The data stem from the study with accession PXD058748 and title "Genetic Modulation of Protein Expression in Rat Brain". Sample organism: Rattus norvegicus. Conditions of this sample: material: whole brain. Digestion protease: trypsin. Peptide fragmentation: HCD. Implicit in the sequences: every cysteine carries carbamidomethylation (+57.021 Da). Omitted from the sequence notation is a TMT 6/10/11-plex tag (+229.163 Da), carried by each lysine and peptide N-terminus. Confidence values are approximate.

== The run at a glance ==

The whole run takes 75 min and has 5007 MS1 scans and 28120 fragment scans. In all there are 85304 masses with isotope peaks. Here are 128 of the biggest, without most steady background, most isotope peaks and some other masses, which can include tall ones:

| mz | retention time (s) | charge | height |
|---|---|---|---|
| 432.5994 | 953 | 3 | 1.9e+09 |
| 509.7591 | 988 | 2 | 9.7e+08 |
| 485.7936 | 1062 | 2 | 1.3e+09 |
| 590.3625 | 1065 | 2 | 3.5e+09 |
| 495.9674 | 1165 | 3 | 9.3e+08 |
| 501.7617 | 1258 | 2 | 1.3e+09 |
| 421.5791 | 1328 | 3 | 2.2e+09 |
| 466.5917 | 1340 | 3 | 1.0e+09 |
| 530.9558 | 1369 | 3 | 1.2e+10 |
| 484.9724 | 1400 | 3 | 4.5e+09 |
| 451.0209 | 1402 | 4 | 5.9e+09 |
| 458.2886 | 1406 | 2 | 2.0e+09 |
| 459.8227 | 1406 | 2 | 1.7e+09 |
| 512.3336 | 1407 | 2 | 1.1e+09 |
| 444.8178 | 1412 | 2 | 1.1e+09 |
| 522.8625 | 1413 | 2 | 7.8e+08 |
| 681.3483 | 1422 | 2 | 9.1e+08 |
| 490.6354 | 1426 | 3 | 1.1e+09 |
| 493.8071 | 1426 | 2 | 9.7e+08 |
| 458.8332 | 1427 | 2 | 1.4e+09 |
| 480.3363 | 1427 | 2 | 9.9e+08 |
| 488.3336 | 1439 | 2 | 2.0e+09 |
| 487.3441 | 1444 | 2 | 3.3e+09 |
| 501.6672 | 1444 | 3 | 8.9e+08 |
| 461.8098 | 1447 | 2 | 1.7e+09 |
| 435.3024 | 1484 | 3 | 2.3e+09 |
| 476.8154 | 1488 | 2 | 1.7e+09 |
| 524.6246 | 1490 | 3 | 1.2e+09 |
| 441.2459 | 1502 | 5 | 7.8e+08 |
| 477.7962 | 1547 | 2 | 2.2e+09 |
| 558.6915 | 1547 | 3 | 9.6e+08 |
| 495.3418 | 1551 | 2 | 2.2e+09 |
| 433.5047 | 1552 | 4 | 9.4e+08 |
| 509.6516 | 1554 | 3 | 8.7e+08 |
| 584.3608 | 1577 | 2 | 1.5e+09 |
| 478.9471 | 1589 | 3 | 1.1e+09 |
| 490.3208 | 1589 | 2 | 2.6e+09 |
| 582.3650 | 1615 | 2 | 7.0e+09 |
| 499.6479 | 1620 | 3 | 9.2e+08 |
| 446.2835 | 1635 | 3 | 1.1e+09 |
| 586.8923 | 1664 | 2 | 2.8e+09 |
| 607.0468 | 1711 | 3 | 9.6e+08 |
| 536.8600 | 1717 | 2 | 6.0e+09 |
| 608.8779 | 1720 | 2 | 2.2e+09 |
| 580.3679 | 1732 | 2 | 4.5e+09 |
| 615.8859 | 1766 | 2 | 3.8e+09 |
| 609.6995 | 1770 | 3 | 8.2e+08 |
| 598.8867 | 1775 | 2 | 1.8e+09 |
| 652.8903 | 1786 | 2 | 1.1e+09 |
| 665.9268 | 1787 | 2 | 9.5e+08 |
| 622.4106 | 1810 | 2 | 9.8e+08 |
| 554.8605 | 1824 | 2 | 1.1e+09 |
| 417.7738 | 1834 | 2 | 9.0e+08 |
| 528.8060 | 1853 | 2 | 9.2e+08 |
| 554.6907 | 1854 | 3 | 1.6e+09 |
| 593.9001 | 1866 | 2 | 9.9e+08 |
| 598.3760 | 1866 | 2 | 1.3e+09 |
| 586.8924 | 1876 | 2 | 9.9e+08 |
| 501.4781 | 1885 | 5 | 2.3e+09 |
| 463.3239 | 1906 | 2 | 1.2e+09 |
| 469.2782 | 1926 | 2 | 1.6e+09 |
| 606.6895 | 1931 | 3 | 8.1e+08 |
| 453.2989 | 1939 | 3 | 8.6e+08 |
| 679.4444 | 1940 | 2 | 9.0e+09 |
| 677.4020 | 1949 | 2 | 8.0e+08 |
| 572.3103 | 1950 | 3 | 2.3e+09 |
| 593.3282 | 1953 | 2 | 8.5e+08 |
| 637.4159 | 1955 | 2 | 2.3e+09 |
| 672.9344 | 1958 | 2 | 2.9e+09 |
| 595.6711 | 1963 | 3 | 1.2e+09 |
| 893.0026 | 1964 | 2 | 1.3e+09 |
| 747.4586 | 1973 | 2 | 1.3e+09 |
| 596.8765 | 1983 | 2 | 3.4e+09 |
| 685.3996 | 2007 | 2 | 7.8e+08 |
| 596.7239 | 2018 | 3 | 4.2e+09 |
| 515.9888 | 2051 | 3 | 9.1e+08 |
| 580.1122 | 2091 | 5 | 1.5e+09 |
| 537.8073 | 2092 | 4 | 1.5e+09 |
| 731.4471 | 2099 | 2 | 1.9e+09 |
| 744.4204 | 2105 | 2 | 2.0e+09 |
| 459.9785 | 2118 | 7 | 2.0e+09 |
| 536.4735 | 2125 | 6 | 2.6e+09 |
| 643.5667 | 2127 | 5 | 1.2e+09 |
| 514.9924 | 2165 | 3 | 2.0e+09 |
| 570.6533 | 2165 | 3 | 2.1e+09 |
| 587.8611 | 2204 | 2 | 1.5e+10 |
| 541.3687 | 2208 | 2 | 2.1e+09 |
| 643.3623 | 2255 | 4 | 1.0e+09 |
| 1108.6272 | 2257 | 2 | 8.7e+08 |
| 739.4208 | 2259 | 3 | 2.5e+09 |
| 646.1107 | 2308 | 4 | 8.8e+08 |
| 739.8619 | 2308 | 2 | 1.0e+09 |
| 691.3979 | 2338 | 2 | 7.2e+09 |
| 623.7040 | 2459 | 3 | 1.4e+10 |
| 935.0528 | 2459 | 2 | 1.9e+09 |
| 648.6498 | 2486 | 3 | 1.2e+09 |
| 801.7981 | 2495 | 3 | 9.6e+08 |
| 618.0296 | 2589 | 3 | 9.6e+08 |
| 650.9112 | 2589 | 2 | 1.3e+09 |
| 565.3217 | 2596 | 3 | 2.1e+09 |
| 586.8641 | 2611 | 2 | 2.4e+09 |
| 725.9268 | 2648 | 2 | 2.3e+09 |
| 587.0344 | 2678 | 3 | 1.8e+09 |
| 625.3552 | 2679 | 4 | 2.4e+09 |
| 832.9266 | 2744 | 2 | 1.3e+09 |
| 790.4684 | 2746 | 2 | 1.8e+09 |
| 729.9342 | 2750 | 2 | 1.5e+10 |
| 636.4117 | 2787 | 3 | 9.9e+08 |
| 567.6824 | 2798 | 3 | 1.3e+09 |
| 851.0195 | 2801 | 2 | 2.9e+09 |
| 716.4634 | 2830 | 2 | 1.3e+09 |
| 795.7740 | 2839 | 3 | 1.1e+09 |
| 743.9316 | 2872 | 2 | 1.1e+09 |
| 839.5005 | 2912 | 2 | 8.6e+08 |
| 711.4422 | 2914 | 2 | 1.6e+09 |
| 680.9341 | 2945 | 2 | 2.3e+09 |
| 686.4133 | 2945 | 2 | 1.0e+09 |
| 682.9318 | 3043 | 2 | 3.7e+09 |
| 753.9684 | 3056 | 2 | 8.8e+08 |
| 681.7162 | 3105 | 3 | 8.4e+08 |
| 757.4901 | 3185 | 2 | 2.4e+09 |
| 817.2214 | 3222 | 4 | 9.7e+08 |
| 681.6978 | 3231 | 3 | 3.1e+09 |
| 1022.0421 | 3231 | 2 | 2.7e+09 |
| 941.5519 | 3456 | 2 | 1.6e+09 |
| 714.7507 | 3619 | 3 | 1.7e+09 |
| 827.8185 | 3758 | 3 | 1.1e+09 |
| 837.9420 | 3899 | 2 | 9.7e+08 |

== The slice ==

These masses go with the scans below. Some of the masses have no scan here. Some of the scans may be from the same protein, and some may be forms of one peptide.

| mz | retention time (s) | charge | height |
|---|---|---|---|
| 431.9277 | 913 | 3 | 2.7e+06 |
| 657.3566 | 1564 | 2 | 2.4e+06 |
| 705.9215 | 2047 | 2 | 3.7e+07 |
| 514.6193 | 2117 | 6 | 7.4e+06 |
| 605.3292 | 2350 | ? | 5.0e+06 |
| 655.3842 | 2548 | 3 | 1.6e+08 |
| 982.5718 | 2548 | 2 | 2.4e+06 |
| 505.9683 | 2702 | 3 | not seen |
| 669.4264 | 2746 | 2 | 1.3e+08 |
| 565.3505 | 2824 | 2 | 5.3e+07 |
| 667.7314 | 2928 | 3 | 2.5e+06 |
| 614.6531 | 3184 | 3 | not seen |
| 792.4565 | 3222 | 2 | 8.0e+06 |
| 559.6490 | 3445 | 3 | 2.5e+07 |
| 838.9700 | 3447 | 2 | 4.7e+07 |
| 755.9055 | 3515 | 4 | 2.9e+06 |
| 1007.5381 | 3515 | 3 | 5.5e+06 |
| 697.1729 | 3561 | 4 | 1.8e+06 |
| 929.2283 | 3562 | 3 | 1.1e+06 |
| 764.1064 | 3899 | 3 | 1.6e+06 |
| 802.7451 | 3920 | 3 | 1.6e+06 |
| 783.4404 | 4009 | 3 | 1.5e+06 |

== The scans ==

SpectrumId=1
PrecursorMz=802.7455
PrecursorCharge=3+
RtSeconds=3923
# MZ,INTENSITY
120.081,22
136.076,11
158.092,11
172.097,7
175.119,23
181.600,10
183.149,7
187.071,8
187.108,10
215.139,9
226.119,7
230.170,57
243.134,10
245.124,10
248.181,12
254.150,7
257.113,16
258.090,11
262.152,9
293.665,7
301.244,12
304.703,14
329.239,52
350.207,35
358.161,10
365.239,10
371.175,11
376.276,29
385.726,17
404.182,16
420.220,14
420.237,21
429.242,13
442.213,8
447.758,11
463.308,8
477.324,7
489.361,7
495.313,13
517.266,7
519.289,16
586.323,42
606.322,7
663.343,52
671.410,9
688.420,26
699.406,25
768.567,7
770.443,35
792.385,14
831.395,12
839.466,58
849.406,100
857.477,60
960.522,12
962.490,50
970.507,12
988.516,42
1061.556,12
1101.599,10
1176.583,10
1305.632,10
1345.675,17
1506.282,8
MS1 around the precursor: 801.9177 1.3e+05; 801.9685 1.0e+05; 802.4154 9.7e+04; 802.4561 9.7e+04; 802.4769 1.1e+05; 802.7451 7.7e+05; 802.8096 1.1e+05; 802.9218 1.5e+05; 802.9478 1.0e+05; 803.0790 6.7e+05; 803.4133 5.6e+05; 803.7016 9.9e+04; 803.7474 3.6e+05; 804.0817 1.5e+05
Identified fragments: y1 at 175.119, y2 at 262.152, y4 at 420.220, y5 at 519.289, y6 at 606.322, y7 at 663.343, y8 at 792.385, y9 at 849.406, y10 at 962.490, y11 at 1061.556, y12 at 1176.583, y13 at 1305.632, b1 at 329.239, b3 at 586.323, b4 at 699.406, b5 at 770.443, b6 at 857.477, b7 at 988.516, b8 at 1101.599, b10 at 1345.675, y1-NH3 at 158.092, y2-NH3 at 245.124, y9-H2O at 831.395, b6-H2O at 839.466, b7-H2O at 970.507, a1 at 301.244, a4 at 671.410, a7 at 960.522, int GE at 187.071, int SV at 187.108, int IE-CO at 215.139, int IE at 243.134, int PC at 258.090, int IED at 358.161, int PCL at 371.175, int PCLA at 442.213, cleaved tag at 230.170
Candidate: VPCLASMIEDVLGEGSVSASR
Confidence: 99%
Source protein: Eukaryotic translation initiation factor 4E nuclear import factor 1 (Eif4enif1, A0A8I6A9M0)

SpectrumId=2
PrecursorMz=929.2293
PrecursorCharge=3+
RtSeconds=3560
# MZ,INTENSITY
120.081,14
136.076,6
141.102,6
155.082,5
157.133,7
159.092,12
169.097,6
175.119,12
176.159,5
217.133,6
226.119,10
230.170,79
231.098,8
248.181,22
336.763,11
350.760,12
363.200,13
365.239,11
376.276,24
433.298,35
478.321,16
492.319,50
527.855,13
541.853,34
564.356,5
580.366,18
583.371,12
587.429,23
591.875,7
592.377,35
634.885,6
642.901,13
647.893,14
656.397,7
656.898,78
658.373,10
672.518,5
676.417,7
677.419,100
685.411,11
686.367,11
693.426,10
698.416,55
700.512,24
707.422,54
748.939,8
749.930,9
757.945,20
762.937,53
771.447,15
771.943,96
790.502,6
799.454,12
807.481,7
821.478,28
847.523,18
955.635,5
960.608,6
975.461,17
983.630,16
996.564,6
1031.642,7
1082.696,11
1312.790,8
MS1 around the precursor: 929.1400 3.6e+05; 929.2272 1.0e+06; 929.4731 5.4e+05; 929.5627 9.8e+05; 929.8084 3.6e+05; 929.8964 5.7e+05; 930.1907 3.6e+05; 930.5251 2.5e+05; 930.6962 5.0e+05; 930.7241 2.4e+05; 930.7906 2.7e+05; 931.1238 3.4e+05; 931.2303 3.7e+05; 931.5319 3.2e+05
Identified fragments: y1 at 376.276, y2 at 433.298, y3 at 580.366, y4 at 677.419, y5 at 790.502, y6 at 847.523, y7 at 960.608, y8 at 1031.642, b1 at 587.429, b2 at 700.512, b2²⁺ at 350.760, b5 at 983.630, b5²⁺ at 492.319, b6 at 1082.696, b6²⁺ at 541.853, b7²⁺ at 592.377, b8 at 1312.790, b8²⁺ at 656.898, b9²⁺ at 707.422, b10²⁺ at 771.943, b11²⁺ at 821.478, y9-NH3²⁺ at 564.356, b7-H2O²⁺ at 583.371, b8-H2O²⁺ at 647.893, b9-H2O²⁺ at 698.416, b10-H2O²⁺ at 762.937, a2 at 672.518, a5 at 955.635, int PG at 155.082, int TE at 231.098, imm(F) at 120.081, cleaved tag at 230.170
Candidate: KLPGEVTETEVIALGLPFGK
Confidence: 99%
Source protein: Polypyrimidine tract-binding protein 2 (Ptbp2, Q66H20)

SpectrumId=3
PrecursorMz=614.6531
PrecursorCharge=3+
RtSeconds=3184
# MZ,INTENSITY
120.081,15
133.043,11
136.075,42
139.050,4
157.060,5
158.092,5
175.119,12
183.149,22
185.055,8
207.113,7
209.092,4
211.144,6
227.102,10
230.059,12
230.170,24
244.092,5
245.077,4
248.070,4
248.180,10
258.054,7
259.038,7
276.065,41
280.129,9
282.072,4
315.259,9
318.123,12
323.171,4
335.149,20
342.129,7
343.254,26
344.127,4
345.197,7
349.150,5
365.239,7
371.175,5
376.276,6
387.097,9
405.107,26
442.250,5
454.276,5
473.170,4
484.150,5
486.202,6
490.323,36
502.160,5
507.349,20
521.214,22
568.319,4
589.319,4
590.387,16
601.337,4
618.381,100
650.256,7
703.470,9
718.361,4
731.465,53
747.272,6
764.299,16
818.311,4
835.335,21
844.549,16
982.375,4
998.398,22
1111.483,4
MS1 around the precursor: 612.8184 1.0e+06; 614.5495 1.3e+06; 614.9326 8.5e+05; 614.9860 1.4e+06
Identified fragments: y1 at 175.119, y2 at 335.149, y4 at 521.214, y5 at 650.256, y6 at 764.299, y7 at 835.335, y8 at 998.398, y9 at 1111.483, b1 at 343.254, b2 at 490.323, b3 at 618.381, b4 at 731.465, b5 at 844.549, y1-NH3 at 158.092, y2-NH3 at 318.123, y6-NH3 at 747.272, y7-NH3 at 818.311, a1 at 315.259, a3 at 590.387, a4 at 703.470, int NE at 244.092, int YAN at 349.150, imm(F) at 120.081, imm(C(cam)) at 133.043, imm(Y) at 136.075, cleaved tag at 230.170
Candidate: IFQILYANEGECR
Confidence: 99%
Source protein: Rho-associated protein kinase 1 (Rock1, Q63644)

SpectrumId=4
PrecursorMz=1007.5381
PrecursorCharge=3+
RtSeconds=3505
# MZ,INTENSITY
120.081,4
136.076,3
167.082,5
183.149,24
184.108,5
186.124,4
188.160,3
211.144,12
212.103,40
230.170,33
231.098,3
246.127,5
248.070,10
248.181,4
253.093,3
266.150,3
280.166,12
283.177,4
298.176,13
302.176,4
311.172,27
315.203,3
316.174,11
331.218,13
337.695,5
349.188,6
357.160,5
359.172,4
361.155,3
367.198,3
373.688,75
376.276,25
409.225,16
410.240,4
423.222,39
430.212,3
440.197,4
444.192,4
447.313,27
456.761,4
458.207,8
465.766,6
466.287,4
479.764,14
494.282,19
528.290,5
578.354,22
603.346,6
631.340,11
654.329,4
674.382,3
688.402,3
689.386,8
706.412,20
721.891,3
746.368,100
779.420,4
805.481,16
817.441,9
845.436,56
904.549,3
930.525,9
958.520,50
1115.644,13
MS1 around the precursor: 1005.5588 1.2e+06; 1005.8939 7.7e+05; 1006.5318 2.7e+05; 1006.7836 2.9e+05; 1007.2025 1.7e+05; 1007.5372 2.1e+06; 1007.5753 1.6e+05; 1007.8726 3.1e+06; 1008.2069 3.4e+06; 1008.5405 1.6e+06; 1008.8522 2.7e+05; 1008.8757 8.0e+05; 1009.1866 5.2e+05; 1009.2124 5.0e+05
Identified fragments: y1 at 376.276, y2 at 447.313, y3 at 578.354, y4 at 706.412, y5 at 805.481, y6 at 904.549, y8 at 1115.644, b1 at 331.218, b2 at 494.282, b3 at 631.340, b3²⁺ at 316.174, b4 at 746.368, b4²⁺ at 373.688, b5 at 845.436, b5²⁺ at 423.222, b6 at 958.520, b6²⁺ at 479.764, b7²⁺ at 528.290, y4-H2O at 688.402, y4-NH3 at 689.386, a2 at 466.287, a3 at 603.346, a5 at 817.441, a6 at 930.525, int IP-CO at 183.149, int PN-CO at 184.108, int IP at 211.144, int PN at 212.103, int TE at 231.098, int SC at 248.070, int HD at 253.093, int PIS-H2O at 280.166, int PIS at 298.176, int PNV at 311.172, int FPN at 359.172, int ISC at 361.155, int PNVV at 410.240, int VQMA at 430.212, int PISC at 458.207, imm(F) at 120.081, imm(Y) at 136.076, cleaved tag at 230.170
Candidate: TYHDVIPISCLTEFPNVVQMAK
Confidence: 99%
Source protein: Rap1 GTPase-activating protein (Rap1gap, A0A8I5ZN32)

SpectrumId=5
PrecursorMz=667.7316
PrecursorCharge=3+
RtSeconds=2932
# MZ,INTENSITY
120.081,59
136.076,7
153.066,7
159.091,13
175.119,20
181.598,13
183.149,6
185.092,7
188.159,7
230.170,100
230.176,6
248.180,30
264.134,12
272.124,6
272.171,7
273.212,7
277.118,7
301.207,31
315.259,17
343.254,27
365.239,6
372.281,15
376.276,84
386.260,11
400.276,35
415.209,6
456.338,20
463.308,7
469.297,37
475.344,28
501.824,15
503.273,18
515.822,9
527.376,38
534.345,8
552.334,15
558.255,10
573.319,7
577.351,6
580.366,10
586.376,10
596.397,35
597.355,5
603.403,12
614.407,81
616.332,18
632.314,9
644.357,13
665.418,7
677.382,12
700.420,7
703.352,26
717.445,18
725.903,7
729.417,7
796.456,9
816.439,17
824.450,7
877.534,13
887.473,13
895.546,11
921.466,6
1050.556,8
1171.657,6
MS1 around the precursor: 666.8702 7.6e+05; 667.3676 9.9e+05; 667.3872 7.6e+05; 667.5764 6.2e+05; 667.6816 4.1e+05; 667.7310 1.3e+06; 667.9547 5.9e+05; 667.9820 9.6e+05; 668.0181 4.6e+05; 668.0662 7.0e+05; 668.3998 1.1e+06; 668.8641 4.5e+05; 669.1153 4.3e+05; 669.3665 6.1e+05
Identified fragments: y1 at 376.276, y2 at 475.344, y3 at 603.403, y4 at 717.445, b1 at 343.254, b2 at 456.338, b3 at 527.376, b4 at 614.407, b7 at 895.546, b9 at 1171.657, y3-NH3 at 586.376, y4-NH3 at 700.420, b4-H2O at 596.397, b7-H2O at 877.534, a1 at 315.259, int SP at 185.092, int FE at 277.118, int PPSFE at 558.255, imm(F) at 120.081, cleaved tag at 230.170
Candidate: ILASPPSFELNQVK
Confidence: 99%
Source protein: Contactin-5 (Cntn5, P97527)

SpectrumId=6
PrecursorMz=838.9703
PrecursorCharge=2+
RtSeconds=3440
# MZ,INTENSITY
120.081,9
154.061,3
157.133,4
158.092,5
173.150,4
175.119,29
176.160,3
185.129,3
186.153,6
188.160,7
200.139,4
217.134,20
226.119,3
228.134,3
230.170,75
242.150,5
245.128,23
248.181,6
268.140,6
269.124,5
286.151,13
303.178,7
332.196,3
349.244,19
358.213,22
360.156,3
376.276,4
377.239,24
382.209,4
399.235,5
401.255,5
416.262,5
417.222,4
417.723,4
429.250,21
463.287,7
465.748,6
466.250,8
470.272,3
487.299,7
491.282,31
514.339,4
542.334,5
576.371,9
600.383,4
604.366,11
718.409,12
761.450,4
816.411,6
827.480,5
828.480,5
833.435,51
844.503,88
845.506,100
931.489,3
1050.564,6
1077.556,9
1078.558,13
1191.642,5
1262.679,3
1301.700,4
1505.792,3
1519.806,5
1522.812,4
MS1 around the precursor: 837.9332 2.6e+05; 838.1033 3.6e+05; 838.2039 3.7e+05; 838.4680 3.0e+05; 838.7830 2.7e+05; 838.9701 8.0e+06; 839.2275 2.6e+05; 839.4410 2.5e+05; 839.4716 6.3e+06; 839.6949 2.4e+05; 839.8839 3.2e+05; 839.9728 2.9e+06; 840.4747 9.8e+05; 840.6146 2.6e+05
Identified fragments: y1 at 175.119, y2 at 303.178, y3 at 416.262, y4 at 487.299, y5 at 600.383, y7 at 844.503, b1 at 377.239, b2 at 491.282, b3 at 604.366, b4 at 718.409, b5 at 833.435, b7 at 1077.556, y1-NH3 at 158.092, y2-NH3 at 286.151, y3-NH3 at 399.235, y4-NH3 at 470.272, y7-NH3 at 827.480, b5-NH3 at 816.411, a1 at 349.244, a2 at 463.287, a3 at 576.371, int LA-CO at 157.133, int LA at 185.129, int NL-CO at 200.139, int PF-CO at 217.134, int NL at 228.134, int LQ at 242.150, int PF at 245.128, int FLA at 332.196, int PFL at 358.213, int DPF at 360.156, int PFLA at 429.250, int PFLAL at 542.334, imm(F) at 120.081, cleaved tag at 230.170, y7-NH3 isotope at 828.480
Candidate: FNLNDPFLALQR
Confidence: 99%
Source protein: Cortactin-binding protein 2 (Cttnbp2, Q2IBD4)

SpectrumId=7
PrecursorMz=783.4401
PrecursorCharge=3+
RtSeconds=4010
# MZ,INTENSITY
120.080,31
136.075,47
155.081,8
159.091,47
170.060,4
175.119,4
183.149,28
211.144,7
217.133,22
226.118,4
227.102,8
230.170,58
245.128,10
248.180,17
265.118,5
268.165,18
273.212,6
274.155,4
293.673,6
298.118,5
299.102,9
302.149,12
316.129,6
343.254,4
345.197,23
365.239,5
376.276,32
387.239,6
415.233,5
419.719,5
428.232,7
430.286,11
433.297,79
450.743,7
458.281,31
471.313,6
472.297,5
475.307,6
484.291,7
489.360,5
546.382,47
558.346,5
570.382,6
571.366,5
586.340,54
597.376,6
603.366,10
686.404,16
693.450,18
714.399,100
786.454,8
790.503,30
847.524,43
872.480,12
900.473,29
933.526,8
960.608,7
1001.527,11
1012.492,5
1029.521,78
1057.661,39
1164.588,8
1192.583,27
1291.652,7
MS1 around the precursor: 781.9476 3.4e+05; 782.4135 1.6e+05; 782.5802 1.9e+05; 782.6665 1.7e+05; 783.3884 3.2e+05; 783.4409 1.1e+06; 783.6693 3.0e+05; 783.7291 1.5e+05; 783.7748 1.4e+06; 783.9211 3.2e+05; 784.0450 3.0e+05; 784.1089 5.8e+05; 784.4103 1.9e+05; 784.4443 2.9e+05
Identified fragments: y1 at 376.276, y2 at 433.297, y3 at 546.382, y4 at 693.450, y5 at 790.503, y6 at 847.524, y7 at 960.608, y8 at 1057.661, b1 at 345.197, b2 at 458.281, b3 at 586.340, b4 at 714.399, b5 at 900.473, b6 at 1029.521, b7 at 1192.583, b8 at 1291.652, y5-NH3²⁺ at 387.239, y7-NH3²⁺ at 472.297, b6-NH3 at 1012.492, a2 at 430.286, a3 at 558.346, a4 at 686.404, a5 at 872.480, a6 at 1001.527, a7 at 1164.588, int GP at 155.081, int PL-CO at 183.149, int PL at 211.144, int PF-CO at 217.133, int PF at 245.128, int PLG at 268.165, int WE-H2O at 298.118, int GPF at 302.149, int WE at 316.129, int LGPF at 415.233, imm(F) at 120.080, imm(Y) at 136.075, imm(W) at 159.091, cleaved tag at 230.170
Candidate: DIQQWEYVPLGPFLGK
Confidence: 99%
Source protein: Fumarylacetoacetase (Fah, P25093)

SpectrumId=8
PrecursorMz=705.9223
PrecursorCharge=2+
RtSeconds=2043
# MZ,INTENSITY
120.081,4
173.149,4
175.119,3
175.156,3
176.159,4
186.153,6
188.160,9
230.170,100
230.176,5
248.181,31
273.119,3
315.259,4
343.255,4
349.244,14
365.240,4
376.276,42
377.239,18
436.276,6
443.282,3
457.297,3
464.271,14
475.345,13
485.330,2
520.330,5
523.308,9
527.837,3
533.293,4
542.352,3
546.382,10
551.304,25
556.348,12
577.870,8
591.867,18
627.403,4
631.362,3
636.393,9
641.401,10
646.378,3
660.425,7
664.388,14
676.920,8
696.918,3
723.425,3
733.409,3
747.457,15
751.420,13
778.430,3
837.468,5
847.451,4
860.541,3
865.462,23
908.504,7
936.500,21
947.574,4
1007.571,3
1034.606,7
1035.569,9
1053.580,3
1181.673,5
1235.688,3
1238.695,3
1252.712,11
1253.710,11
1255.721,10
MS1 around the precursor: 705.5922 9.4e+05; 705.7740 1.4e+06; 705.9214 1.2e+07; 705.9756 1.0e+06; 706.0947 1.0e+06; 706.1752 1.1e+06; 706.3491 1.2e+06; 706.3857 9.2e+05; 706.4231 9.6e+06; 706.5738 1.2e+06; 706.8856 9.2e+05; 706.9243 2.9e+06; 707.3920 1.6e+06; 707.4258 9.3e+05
Identified fragments: y1 at 376.276, y3 at 520.330, b1 at 343.255, b2 at 457.297, b4 at 631.362, b5 at 778.430, b8 at 1035.569, a1 at 315.259, a8 at 1007.571, p-H2O²⁺ at 696.918, imm(F) at 120.081, cleaved tag at 230.170
Candidate: LNSSFIGSK
Confidence: 90%
Source protein: Lipoyl amidotransferase LIPT1, mitochondrial (Lipt1, A0A8I5ZRJ8)

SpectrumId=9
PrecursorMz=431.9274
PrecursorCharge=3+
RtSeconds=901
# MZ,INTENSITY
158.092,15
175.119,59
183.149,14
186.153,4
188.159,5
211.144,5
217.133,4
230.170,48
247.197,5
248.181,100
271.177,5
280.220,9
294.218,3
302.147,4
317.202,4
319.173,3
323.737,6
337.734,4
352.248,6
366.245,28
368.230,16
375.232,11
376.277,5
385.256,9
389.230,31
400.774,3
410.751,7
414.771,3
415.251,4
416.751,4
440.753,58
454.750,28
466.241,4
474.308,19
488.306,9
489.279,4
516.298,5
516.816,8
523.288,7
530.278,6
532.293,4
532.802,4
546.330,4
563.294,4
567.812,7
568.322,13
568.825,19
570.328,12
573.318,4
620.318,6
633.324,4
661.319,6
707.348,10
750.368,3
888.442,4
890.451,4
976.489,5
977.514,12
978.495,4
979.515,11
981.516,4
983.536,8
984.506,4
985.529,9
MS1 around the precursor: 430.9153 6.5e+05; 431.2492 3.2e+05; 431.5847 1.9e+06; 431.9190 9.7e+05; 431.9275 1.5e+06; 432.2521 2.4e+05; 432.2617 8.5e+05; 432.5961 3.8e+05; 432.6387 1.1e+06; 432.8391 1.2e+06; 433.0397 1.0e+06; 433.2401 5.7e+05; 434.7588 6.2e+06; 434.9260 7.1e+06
Identified fragments: y1 at 175.119, y3 at 319.173, y4 at 466.241, y5 at 563.294, y6 at 620.318, y7 at 707.348, b1²⁺ at 294.218, b2²⁺ at 337.734, b3²⁺ at 366.245, b4²⁺ at 414.771, b5²⁺ at 488.306, b6²⁺ at 516.816, y1-NH3 at 158.092, y3-NH3 at 302.147, cleaved tag at 230.170
Candidate: KSGPFGSR
Confidence: 99%
Source protein: Rap1 GTPase-activating protein (Rap1gap, A0A8I5ZN32)

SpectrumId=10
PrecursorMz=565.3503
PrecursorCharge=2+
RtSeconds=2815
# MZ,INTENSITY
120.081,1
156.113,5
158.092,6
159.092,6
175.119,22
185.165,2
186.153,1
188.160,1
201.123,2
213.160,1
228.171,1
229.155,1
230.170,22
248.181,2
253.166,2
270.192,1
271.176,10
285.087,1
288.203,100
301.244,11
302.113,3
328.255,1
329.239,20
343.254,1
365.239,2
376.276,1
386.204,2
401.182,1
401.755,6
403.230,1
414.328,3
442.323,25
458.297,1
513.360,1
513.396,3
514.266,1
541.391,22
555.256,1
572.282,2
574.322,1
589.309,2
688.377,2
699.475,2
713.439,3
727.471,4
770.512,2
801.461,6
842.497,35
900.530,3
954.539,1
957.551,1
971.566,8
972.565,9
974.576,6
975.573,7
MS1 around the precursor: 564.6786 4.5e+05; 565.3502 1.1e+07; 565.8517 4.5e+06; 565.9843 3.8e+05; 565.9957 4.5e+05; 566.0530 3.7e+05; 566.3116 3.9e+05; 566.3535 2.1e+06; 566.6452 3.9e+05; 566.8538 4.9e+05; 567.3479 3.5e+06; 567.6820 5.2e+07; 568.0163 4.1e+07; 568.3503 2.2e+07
Identified fragments: y1 at 175.119, y2 at 288.203, y3 at 403.230, y4 at 589.309, y5 at 688.377, y6 at 801.461, b1 at 329.239, b2 at 442.323, b3 at 541.391, b4 at 727.471, b5 at 842.497, y1-NH3 at 158.092, y2-H2O at 270.192, y2-NH3 at 271.176, y3-NH3 at 386.204, y4-NH3 at 572.282, a1 at 301.244, a2 at 414.328, a3 at 513.396, a4 at 699.475, int LV-CO at 185.165, int LV at 213.160, int WD at 302.113, int VWD at 401.182, int LVWD at 514.266, imm(W) at 159.092, cleaved tag at 230.170
Candidate: VLVWDLR
Confidence: 99%
Source protein: BUB3 mitotic checkpoint protein (Bub3, A0A8I5ZYB5)

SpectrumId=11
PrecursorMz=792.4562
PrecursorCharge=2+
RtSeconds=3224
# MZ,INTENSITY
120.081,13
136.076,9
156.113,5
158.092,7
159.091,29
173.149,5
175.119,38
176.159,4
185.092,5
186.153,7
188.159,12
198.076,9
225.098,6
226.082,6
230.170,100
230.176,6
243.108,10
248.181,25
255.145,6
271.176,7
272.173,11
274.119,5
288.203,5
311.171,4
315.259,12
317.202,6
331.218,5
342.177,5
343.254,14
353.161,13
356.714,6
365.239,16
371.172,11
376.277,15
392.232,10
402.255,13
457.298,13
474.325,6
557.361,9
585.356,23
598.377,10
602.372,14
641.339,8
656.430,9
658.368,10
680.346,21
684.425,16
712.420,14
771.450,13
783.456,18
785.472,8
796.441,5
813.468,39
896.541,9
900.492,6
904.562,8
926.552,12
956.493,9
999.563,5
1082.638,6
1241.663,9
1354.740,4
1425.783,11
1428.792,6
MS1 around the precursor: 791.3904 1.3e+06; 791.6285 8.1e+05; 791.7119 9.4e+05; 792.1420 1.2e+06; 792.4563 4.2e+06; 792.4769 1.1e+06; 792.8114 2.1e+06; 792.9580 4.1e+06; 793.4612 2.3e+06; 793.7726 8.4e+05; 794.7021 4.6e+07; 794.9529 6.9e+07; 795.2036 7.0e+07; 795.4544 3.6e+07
Identified fragments: y1 at 175.119, y2 at 288.203, y5 at 658.368, y6 at 771.450, y7 at 900.492, y8 at 999.563, y10 at 1241.663, b1 at 343.254, b2 at 457.298, b3 at 585.356, b4 at 684.425, b5 at 813.468, b6 at 926.552, y1-NH3 at 158.092, y2-NH3 at 271.176, y5-NH3 at 641.339, b5-NH3 at 796.441, a1 at 315.259, a3 at 557.361, a4 at 656.430, a5 at 785.472, p-H2O²⁺ at 783.456, int NQV at 342.177, int PSW-H2O at 353.161, int PSW at 371.172, imm(W) at 159.091, cleaved tag at 230.170
Candidate: LNQVELPSWLR
Confidence: 99%
Source protein: Phosphatidylserine decarboxylase proenzyme, mitochondrial (Pisd, D3ZAW2)

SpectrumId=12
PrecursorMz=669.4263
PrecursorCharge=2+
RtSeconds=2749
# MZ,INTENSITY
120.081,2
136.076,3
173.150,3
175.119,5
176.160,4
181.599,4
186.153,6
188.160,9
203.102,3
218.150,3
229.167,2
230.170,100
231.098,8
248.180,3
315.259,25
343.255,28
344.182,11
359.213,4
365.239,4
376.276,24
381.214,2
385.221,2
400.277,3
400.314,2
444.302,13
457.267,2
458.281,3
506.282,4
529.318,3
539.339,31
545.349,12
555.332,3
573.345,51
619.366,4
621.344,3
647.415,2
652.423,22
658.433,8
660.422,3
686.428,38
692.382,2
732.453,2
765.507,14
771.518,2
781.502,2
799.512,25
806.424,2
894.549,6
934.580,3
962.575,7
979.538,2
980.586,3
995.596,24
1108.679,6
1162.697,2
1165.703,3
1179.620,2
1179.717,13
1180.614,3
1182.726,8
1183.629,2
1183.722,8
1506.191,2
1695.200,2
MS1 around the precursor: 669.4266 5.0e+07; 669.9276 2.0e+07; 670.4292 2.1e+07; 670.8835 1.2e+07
Identified fragments: y1 at 376.276, y2 at 539.339, y3 at 652.423, y4 at 765.507, y5 at 894.549, y6 at 995.596, b1 at 343.255, b2 at 444.302, b3 at 573.345, b4 at 686.428, b5 at 799.512, b6 at 962.575, b3-H2O at 555.332, b5-H2O at 781.502, a1 at 315.259, a3 at 545.349, a4 at 658.433, a5 at 771.518, a6 at 934.580, p-H2O²⁺ at 660.422, int TE-CO at 203.102, int TE at 231.098, int TEL at 344.182, int TELL at 457.267, imm(Y) at 136.076, cleaved tag at 230.170
Candidate: ITELLYK
Confidence: 90%
Other contenders: LTEILYK [5%]
The I/L forms fit the peaks equally well.
Source protein: Leucine-rich PPR motif-containing protein, mitochondrial (Lrpprc, Q5SGE0)

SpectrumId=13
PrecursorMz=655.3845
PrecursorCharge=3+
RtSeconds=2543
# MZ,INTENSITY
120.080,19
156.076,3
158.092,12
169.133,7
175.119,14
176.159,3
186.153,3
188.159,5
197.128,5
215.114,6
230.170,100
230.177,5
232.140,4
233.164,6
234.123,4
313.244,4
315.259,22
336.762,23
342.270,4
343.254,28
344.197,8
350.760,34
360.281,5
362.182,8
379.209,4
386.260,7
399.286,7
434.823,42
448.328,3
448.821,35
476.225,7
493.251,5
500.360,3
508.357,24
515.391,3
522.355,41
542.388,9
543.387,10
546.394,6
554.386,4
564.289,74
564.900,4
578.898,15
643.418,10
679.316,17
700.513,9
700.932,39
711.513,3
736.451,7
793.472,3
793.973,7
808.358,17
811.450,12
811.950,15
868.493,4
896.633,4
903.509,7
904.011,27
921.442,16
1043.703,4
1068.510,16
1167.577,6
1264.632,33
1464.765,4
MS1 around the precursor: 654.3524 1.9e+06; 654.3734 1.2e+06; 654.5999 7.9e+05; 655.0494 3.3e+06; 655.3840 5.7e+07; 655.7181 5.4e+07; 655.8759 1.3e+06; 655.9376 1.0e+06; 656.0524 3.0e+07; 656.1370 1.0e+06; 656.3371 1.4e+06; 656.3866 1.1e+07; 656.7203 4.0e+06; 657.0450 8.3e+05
Identified fragments: y1 at 175.119, y2 at 232.140, y3 at 379.209, y4 at 493.251, y5 at 564.289, y6 at 679.316, y7 at 808.358, y8 at 921.442, y9 at 1068.510, y10 at 1167.577, y11 at 1264.632, y12²⁺ at 811.450, b1 at 343.254, b2 at 700.513, b2²⁺ at 350.760, b3²⁺ at 399.286, b4 at 896.633, b4²⁺ at 448.821, b5 at 1043.703, b5²⁺ at 522.355, b6²⁺ at 578.898, b7²⁺ at 643.418, b8²⁺ at 700.932, b9²⁺ at 736.451, b10²⁺ at 793.472, y1-NH3 at 158.092, y2-NH3 at 215.114, y3-NH3 at 362.182, y4-NH3 at 476.225, a1 at 315.259, int PV-CO at 169.133, int PV at 197.128, int PVF at 344.197, int KPV at 554.386, imm(F) at 120.080, cleaved tag at 230.170, y12²⁺ isotope at 811.950
Candidate: IKPVFIEDANFGR
Confidence: 99%
Source protein: Voltage-dependent calcium channel subunit alpha-2/delta-1 (Cacna2d1, P54290)

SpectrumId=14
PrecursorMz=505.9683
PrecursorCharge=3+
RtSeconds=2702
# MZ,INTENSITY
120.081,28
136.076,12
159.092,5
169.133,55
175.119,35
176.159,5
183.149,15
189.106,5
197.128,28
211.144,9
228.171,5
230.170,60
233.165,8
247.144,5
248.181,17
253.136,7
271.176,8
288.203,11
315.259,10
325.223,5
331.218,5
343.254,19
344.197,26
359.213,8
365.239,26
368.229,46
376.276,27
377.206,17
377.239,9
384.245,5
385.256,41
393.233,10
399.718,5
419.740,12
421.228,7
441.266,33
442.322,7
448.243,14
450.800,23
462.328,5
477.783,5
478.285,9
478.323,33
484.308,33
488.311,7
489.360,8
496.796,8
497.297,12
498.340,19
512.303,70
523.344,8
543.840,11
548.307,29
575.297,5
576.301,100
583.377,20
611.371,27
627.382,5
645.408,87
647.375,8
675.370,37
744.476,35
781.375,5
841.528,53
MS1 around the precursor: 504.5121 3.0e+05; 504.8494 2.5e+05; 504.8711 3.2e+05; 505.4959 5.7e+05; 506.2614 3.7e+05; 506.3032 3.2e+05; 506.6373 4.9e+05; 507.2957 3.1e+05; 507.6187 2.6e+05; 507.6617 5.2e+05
Identified fragments: y1 at 175.119, y2 at 288.203, y3 at 385.256, y4 at 498.340, y5 at 645.408, y6 at 744.476, y7 at 841.528, b1 at 377.206, b2 at 448.243, b4 at 576.301, b5 at 675.370, y2-NH3 at 271.176, y3-NH3 at 368.229, b2-CH4SO at 384.245, b3-CH4SO at 441.266, b4-CH4SO at 512.303, b5-CH4SO at 611.371, a4 at 548.307, a5 at 647.375, int VP-CO at 169.133, int IP-CO at 183.149, int VP at 197.128, int IP at 211.144, int VF at 247.144, int PVF at 344.197, imm(F) at 120.081, cleaved tag at 230.170
Candidate: M(ox)AGAVPVFIPLR
Confidence: 99%
Source protein: Kynurenine--oxoglutarate transaminase 3 (Kyat3, Q58FK9)

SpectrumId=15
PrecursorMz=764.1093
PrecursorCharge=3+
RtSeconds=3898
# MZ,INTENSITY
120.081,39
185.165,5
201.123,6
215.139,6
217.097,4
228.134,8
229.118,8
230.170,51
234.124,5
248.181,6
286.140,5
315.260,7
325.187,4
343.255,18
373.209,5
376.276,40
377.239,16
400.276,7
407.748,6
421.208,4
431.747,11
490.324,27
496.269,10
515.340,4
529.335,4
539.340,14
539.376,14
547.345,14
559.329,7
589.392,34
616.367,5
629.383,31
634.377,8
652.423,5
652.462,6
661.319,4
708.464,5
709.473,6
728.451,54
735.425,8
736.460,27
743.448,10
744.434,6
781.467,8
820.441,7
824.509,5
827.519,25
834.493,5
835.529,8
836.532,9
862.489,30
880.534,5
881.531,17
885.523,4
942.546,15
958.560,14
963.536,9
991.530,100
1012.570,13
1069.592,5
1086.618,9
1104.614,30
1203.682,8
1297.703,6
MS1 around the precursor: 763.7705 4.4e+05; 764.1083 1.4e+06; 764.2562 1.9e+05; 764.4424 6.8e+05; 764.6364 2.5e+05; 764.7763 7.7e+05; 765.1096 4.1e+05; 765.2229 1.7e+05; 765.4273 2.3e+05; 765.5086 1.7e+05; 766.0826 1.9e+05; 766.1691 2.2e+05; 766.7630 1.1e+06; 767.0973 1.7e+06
Identified fragments: y1 at 376.276, y2 at 539.340, y3 at 652.423, y4 at 781.467, y5 at 880.534, b1 at 343.255, b3 at 539.376, b4 at 652.462, b6 at 824.509, b7 at 881.531, b8 at 1012.570, b11 at 1297.703, a1 at 315.260, cleaved tag at 230.170
Candidate: LPVLGDGMLGDLVELYK
Confidence: 99%
Source protein: Integrator complex subunit 7 (Ints7, A0ABK0LTG8)

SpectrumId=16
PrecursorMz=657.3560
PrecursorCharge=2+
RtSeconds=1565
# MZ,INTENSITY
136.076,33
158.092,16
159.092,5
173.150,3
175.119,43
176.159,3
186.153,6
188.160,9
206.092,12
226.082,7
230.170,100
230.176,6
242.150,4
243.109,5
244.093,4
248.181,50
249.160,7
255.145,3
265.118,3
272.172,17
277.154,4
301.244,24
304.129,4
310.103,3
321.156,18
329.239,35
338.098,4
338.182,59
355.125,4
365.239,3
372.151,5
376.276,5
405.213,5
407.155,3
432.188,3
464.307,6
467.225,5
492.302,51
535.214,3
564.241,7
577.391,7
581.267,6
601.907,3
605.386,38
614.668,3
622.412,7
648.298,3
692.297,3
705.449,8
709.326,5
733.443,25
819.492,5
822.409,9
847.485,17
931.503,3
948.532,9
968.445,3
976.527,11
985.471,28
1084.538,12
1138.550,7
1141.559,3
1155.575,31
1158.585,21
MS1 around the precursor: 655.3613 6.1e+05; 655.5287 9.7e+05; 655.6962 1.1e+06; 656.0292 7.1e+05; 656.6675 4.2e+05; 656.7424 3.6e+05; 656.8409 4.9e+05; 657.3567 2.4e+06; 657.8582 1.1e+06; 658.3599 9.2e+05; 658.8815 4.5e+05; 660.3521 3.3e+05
Identified fragments: y1 at 175.119, y2 at 338.182, y3 at 467.225, y4 at 581.267, y5 at 709.326, y6 at 822.409, y7 at 985.471, b1 at 329.239, b2 at 492.302, b3 at 605.386, b4 at 733.443, b5 at 847.485, b6 at 976.527, y1-NH3 at 158.092, y2-NH3 at 321.156, y4-NH3 at 564.241, y5-NH3 at 692.297, y7-NH3 at 968.445, a1 at 301.244, a2 at 464.307, a3 at 577.391, a4 at 705.449, a5 at 819.492, a6 at 948.532, int NE-H2O at 226.082, int LQ at 242.150, int QN at 243.109, int NE at 244.093, int YL-CO at 249.160, int YL at 277.154, int QNE at 372.151, int YLQ at 405.213, int NEY at 407.155, int QNEY at 535.214, imm(Y) at 136.076, cleaved tag at 230.170
Candidate: VYLQNEYR
Confidence: 99%
Source protein: Leucine-rich PPR motif-containing protein, mitochondrial (Lrpprc, Q5SGE0)

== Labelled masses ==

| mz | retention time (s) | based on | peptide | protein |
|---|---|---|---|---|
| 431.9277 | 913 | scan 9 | KSGPFGSR | Rap1gap |
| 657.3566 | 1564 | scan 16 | VYLQNEYR | Lrpprc |
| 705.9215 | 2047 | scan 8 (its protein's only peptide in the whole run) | LNSSFIGSK | Lipt1 (rests on one peptide) |
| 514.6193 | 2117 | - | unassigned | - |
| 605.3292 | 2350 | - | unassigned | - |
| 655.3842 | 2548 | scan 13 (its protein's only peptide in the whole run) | IKPVFIEDANFGR | Cacna2d1 (rests on one peptide) |
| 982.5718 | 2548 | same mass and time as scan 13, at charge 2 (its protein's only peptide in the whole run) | IKPVFIEDANFGR | Cacna2d1 (rests on one peptide) |
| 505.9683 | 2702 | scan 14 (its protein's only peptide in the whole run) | M(ox)AGAVPVFIPLR | Kyat3 (rests on one peptide) |
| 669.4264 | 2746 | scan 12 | ITELLYK | Lrpprc |
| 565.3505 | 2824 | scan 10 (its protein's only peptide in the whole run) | VLVWDLR | Bub3 (rests on one peptide) |
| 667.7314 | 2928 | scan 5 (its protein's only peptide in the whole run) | ILASPPSFELNQVK | Cntn5 (rests on one peptide) |
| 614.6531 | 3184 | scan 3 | IFQILYANEGECR | Rock1 |
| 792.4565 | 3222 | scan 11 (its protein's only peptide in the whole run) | LNQVELPSWLR | Pisd (rests on one peptide) |
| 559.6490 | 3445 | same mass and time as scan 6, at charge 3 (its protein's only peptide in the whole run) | FNLNDPFLALQR | Cttnbp2 (rests on one peptide) |
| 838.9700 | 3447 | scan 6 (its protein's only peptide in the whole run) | FNLNDPFLALQR | Cttnbp2 (rests on one peptide) |
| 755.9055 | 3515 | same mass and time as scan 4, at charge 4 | TYHDVIPISCLTEFPNVVQMAK | Rap1gap |
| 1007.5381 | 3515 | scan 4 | TYHDVIPISCLTEFPNVVQMAK | Rap1gap |
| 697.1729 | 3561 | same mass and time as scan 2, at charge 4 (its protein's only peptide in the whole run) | KLPGEVTETEVIALGLPFGK | Ptbp2 (rests on one peptide) |
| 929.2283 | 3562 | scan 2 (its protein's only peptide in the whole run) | KLPGEVTETEVIALGLPFGK | Ptbp2 (rests on one peptide) |
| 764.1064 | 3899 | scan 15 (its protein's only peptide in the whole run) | LPVLGDGMLGDLVELYK | Ints7 (rests on one peptide) |
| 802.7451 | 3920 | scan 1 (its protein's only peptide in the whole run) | VPCLASMIEDVLGEGSVSASR | Eif4enif1 (rests on one peptide) |
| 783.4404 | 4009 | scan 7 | DIQQWEYVPLGPFLGK | Fah |

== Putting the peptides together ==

- Scans 4 and 9: 2 peptides of Rap1 GTPase-activating protein (Rap1gap, A0A8I5ZN32). These scans cover residues 201-222 and 579-586 of its 753 residues.
- Scans 12 and 16: 2 peptides of Leucine-rich PPR motif-containing protein, mitochondrial (Lrpprc, Q5SGE0). These scans cover residues 170-177 and 559-565 of its 1392 residues.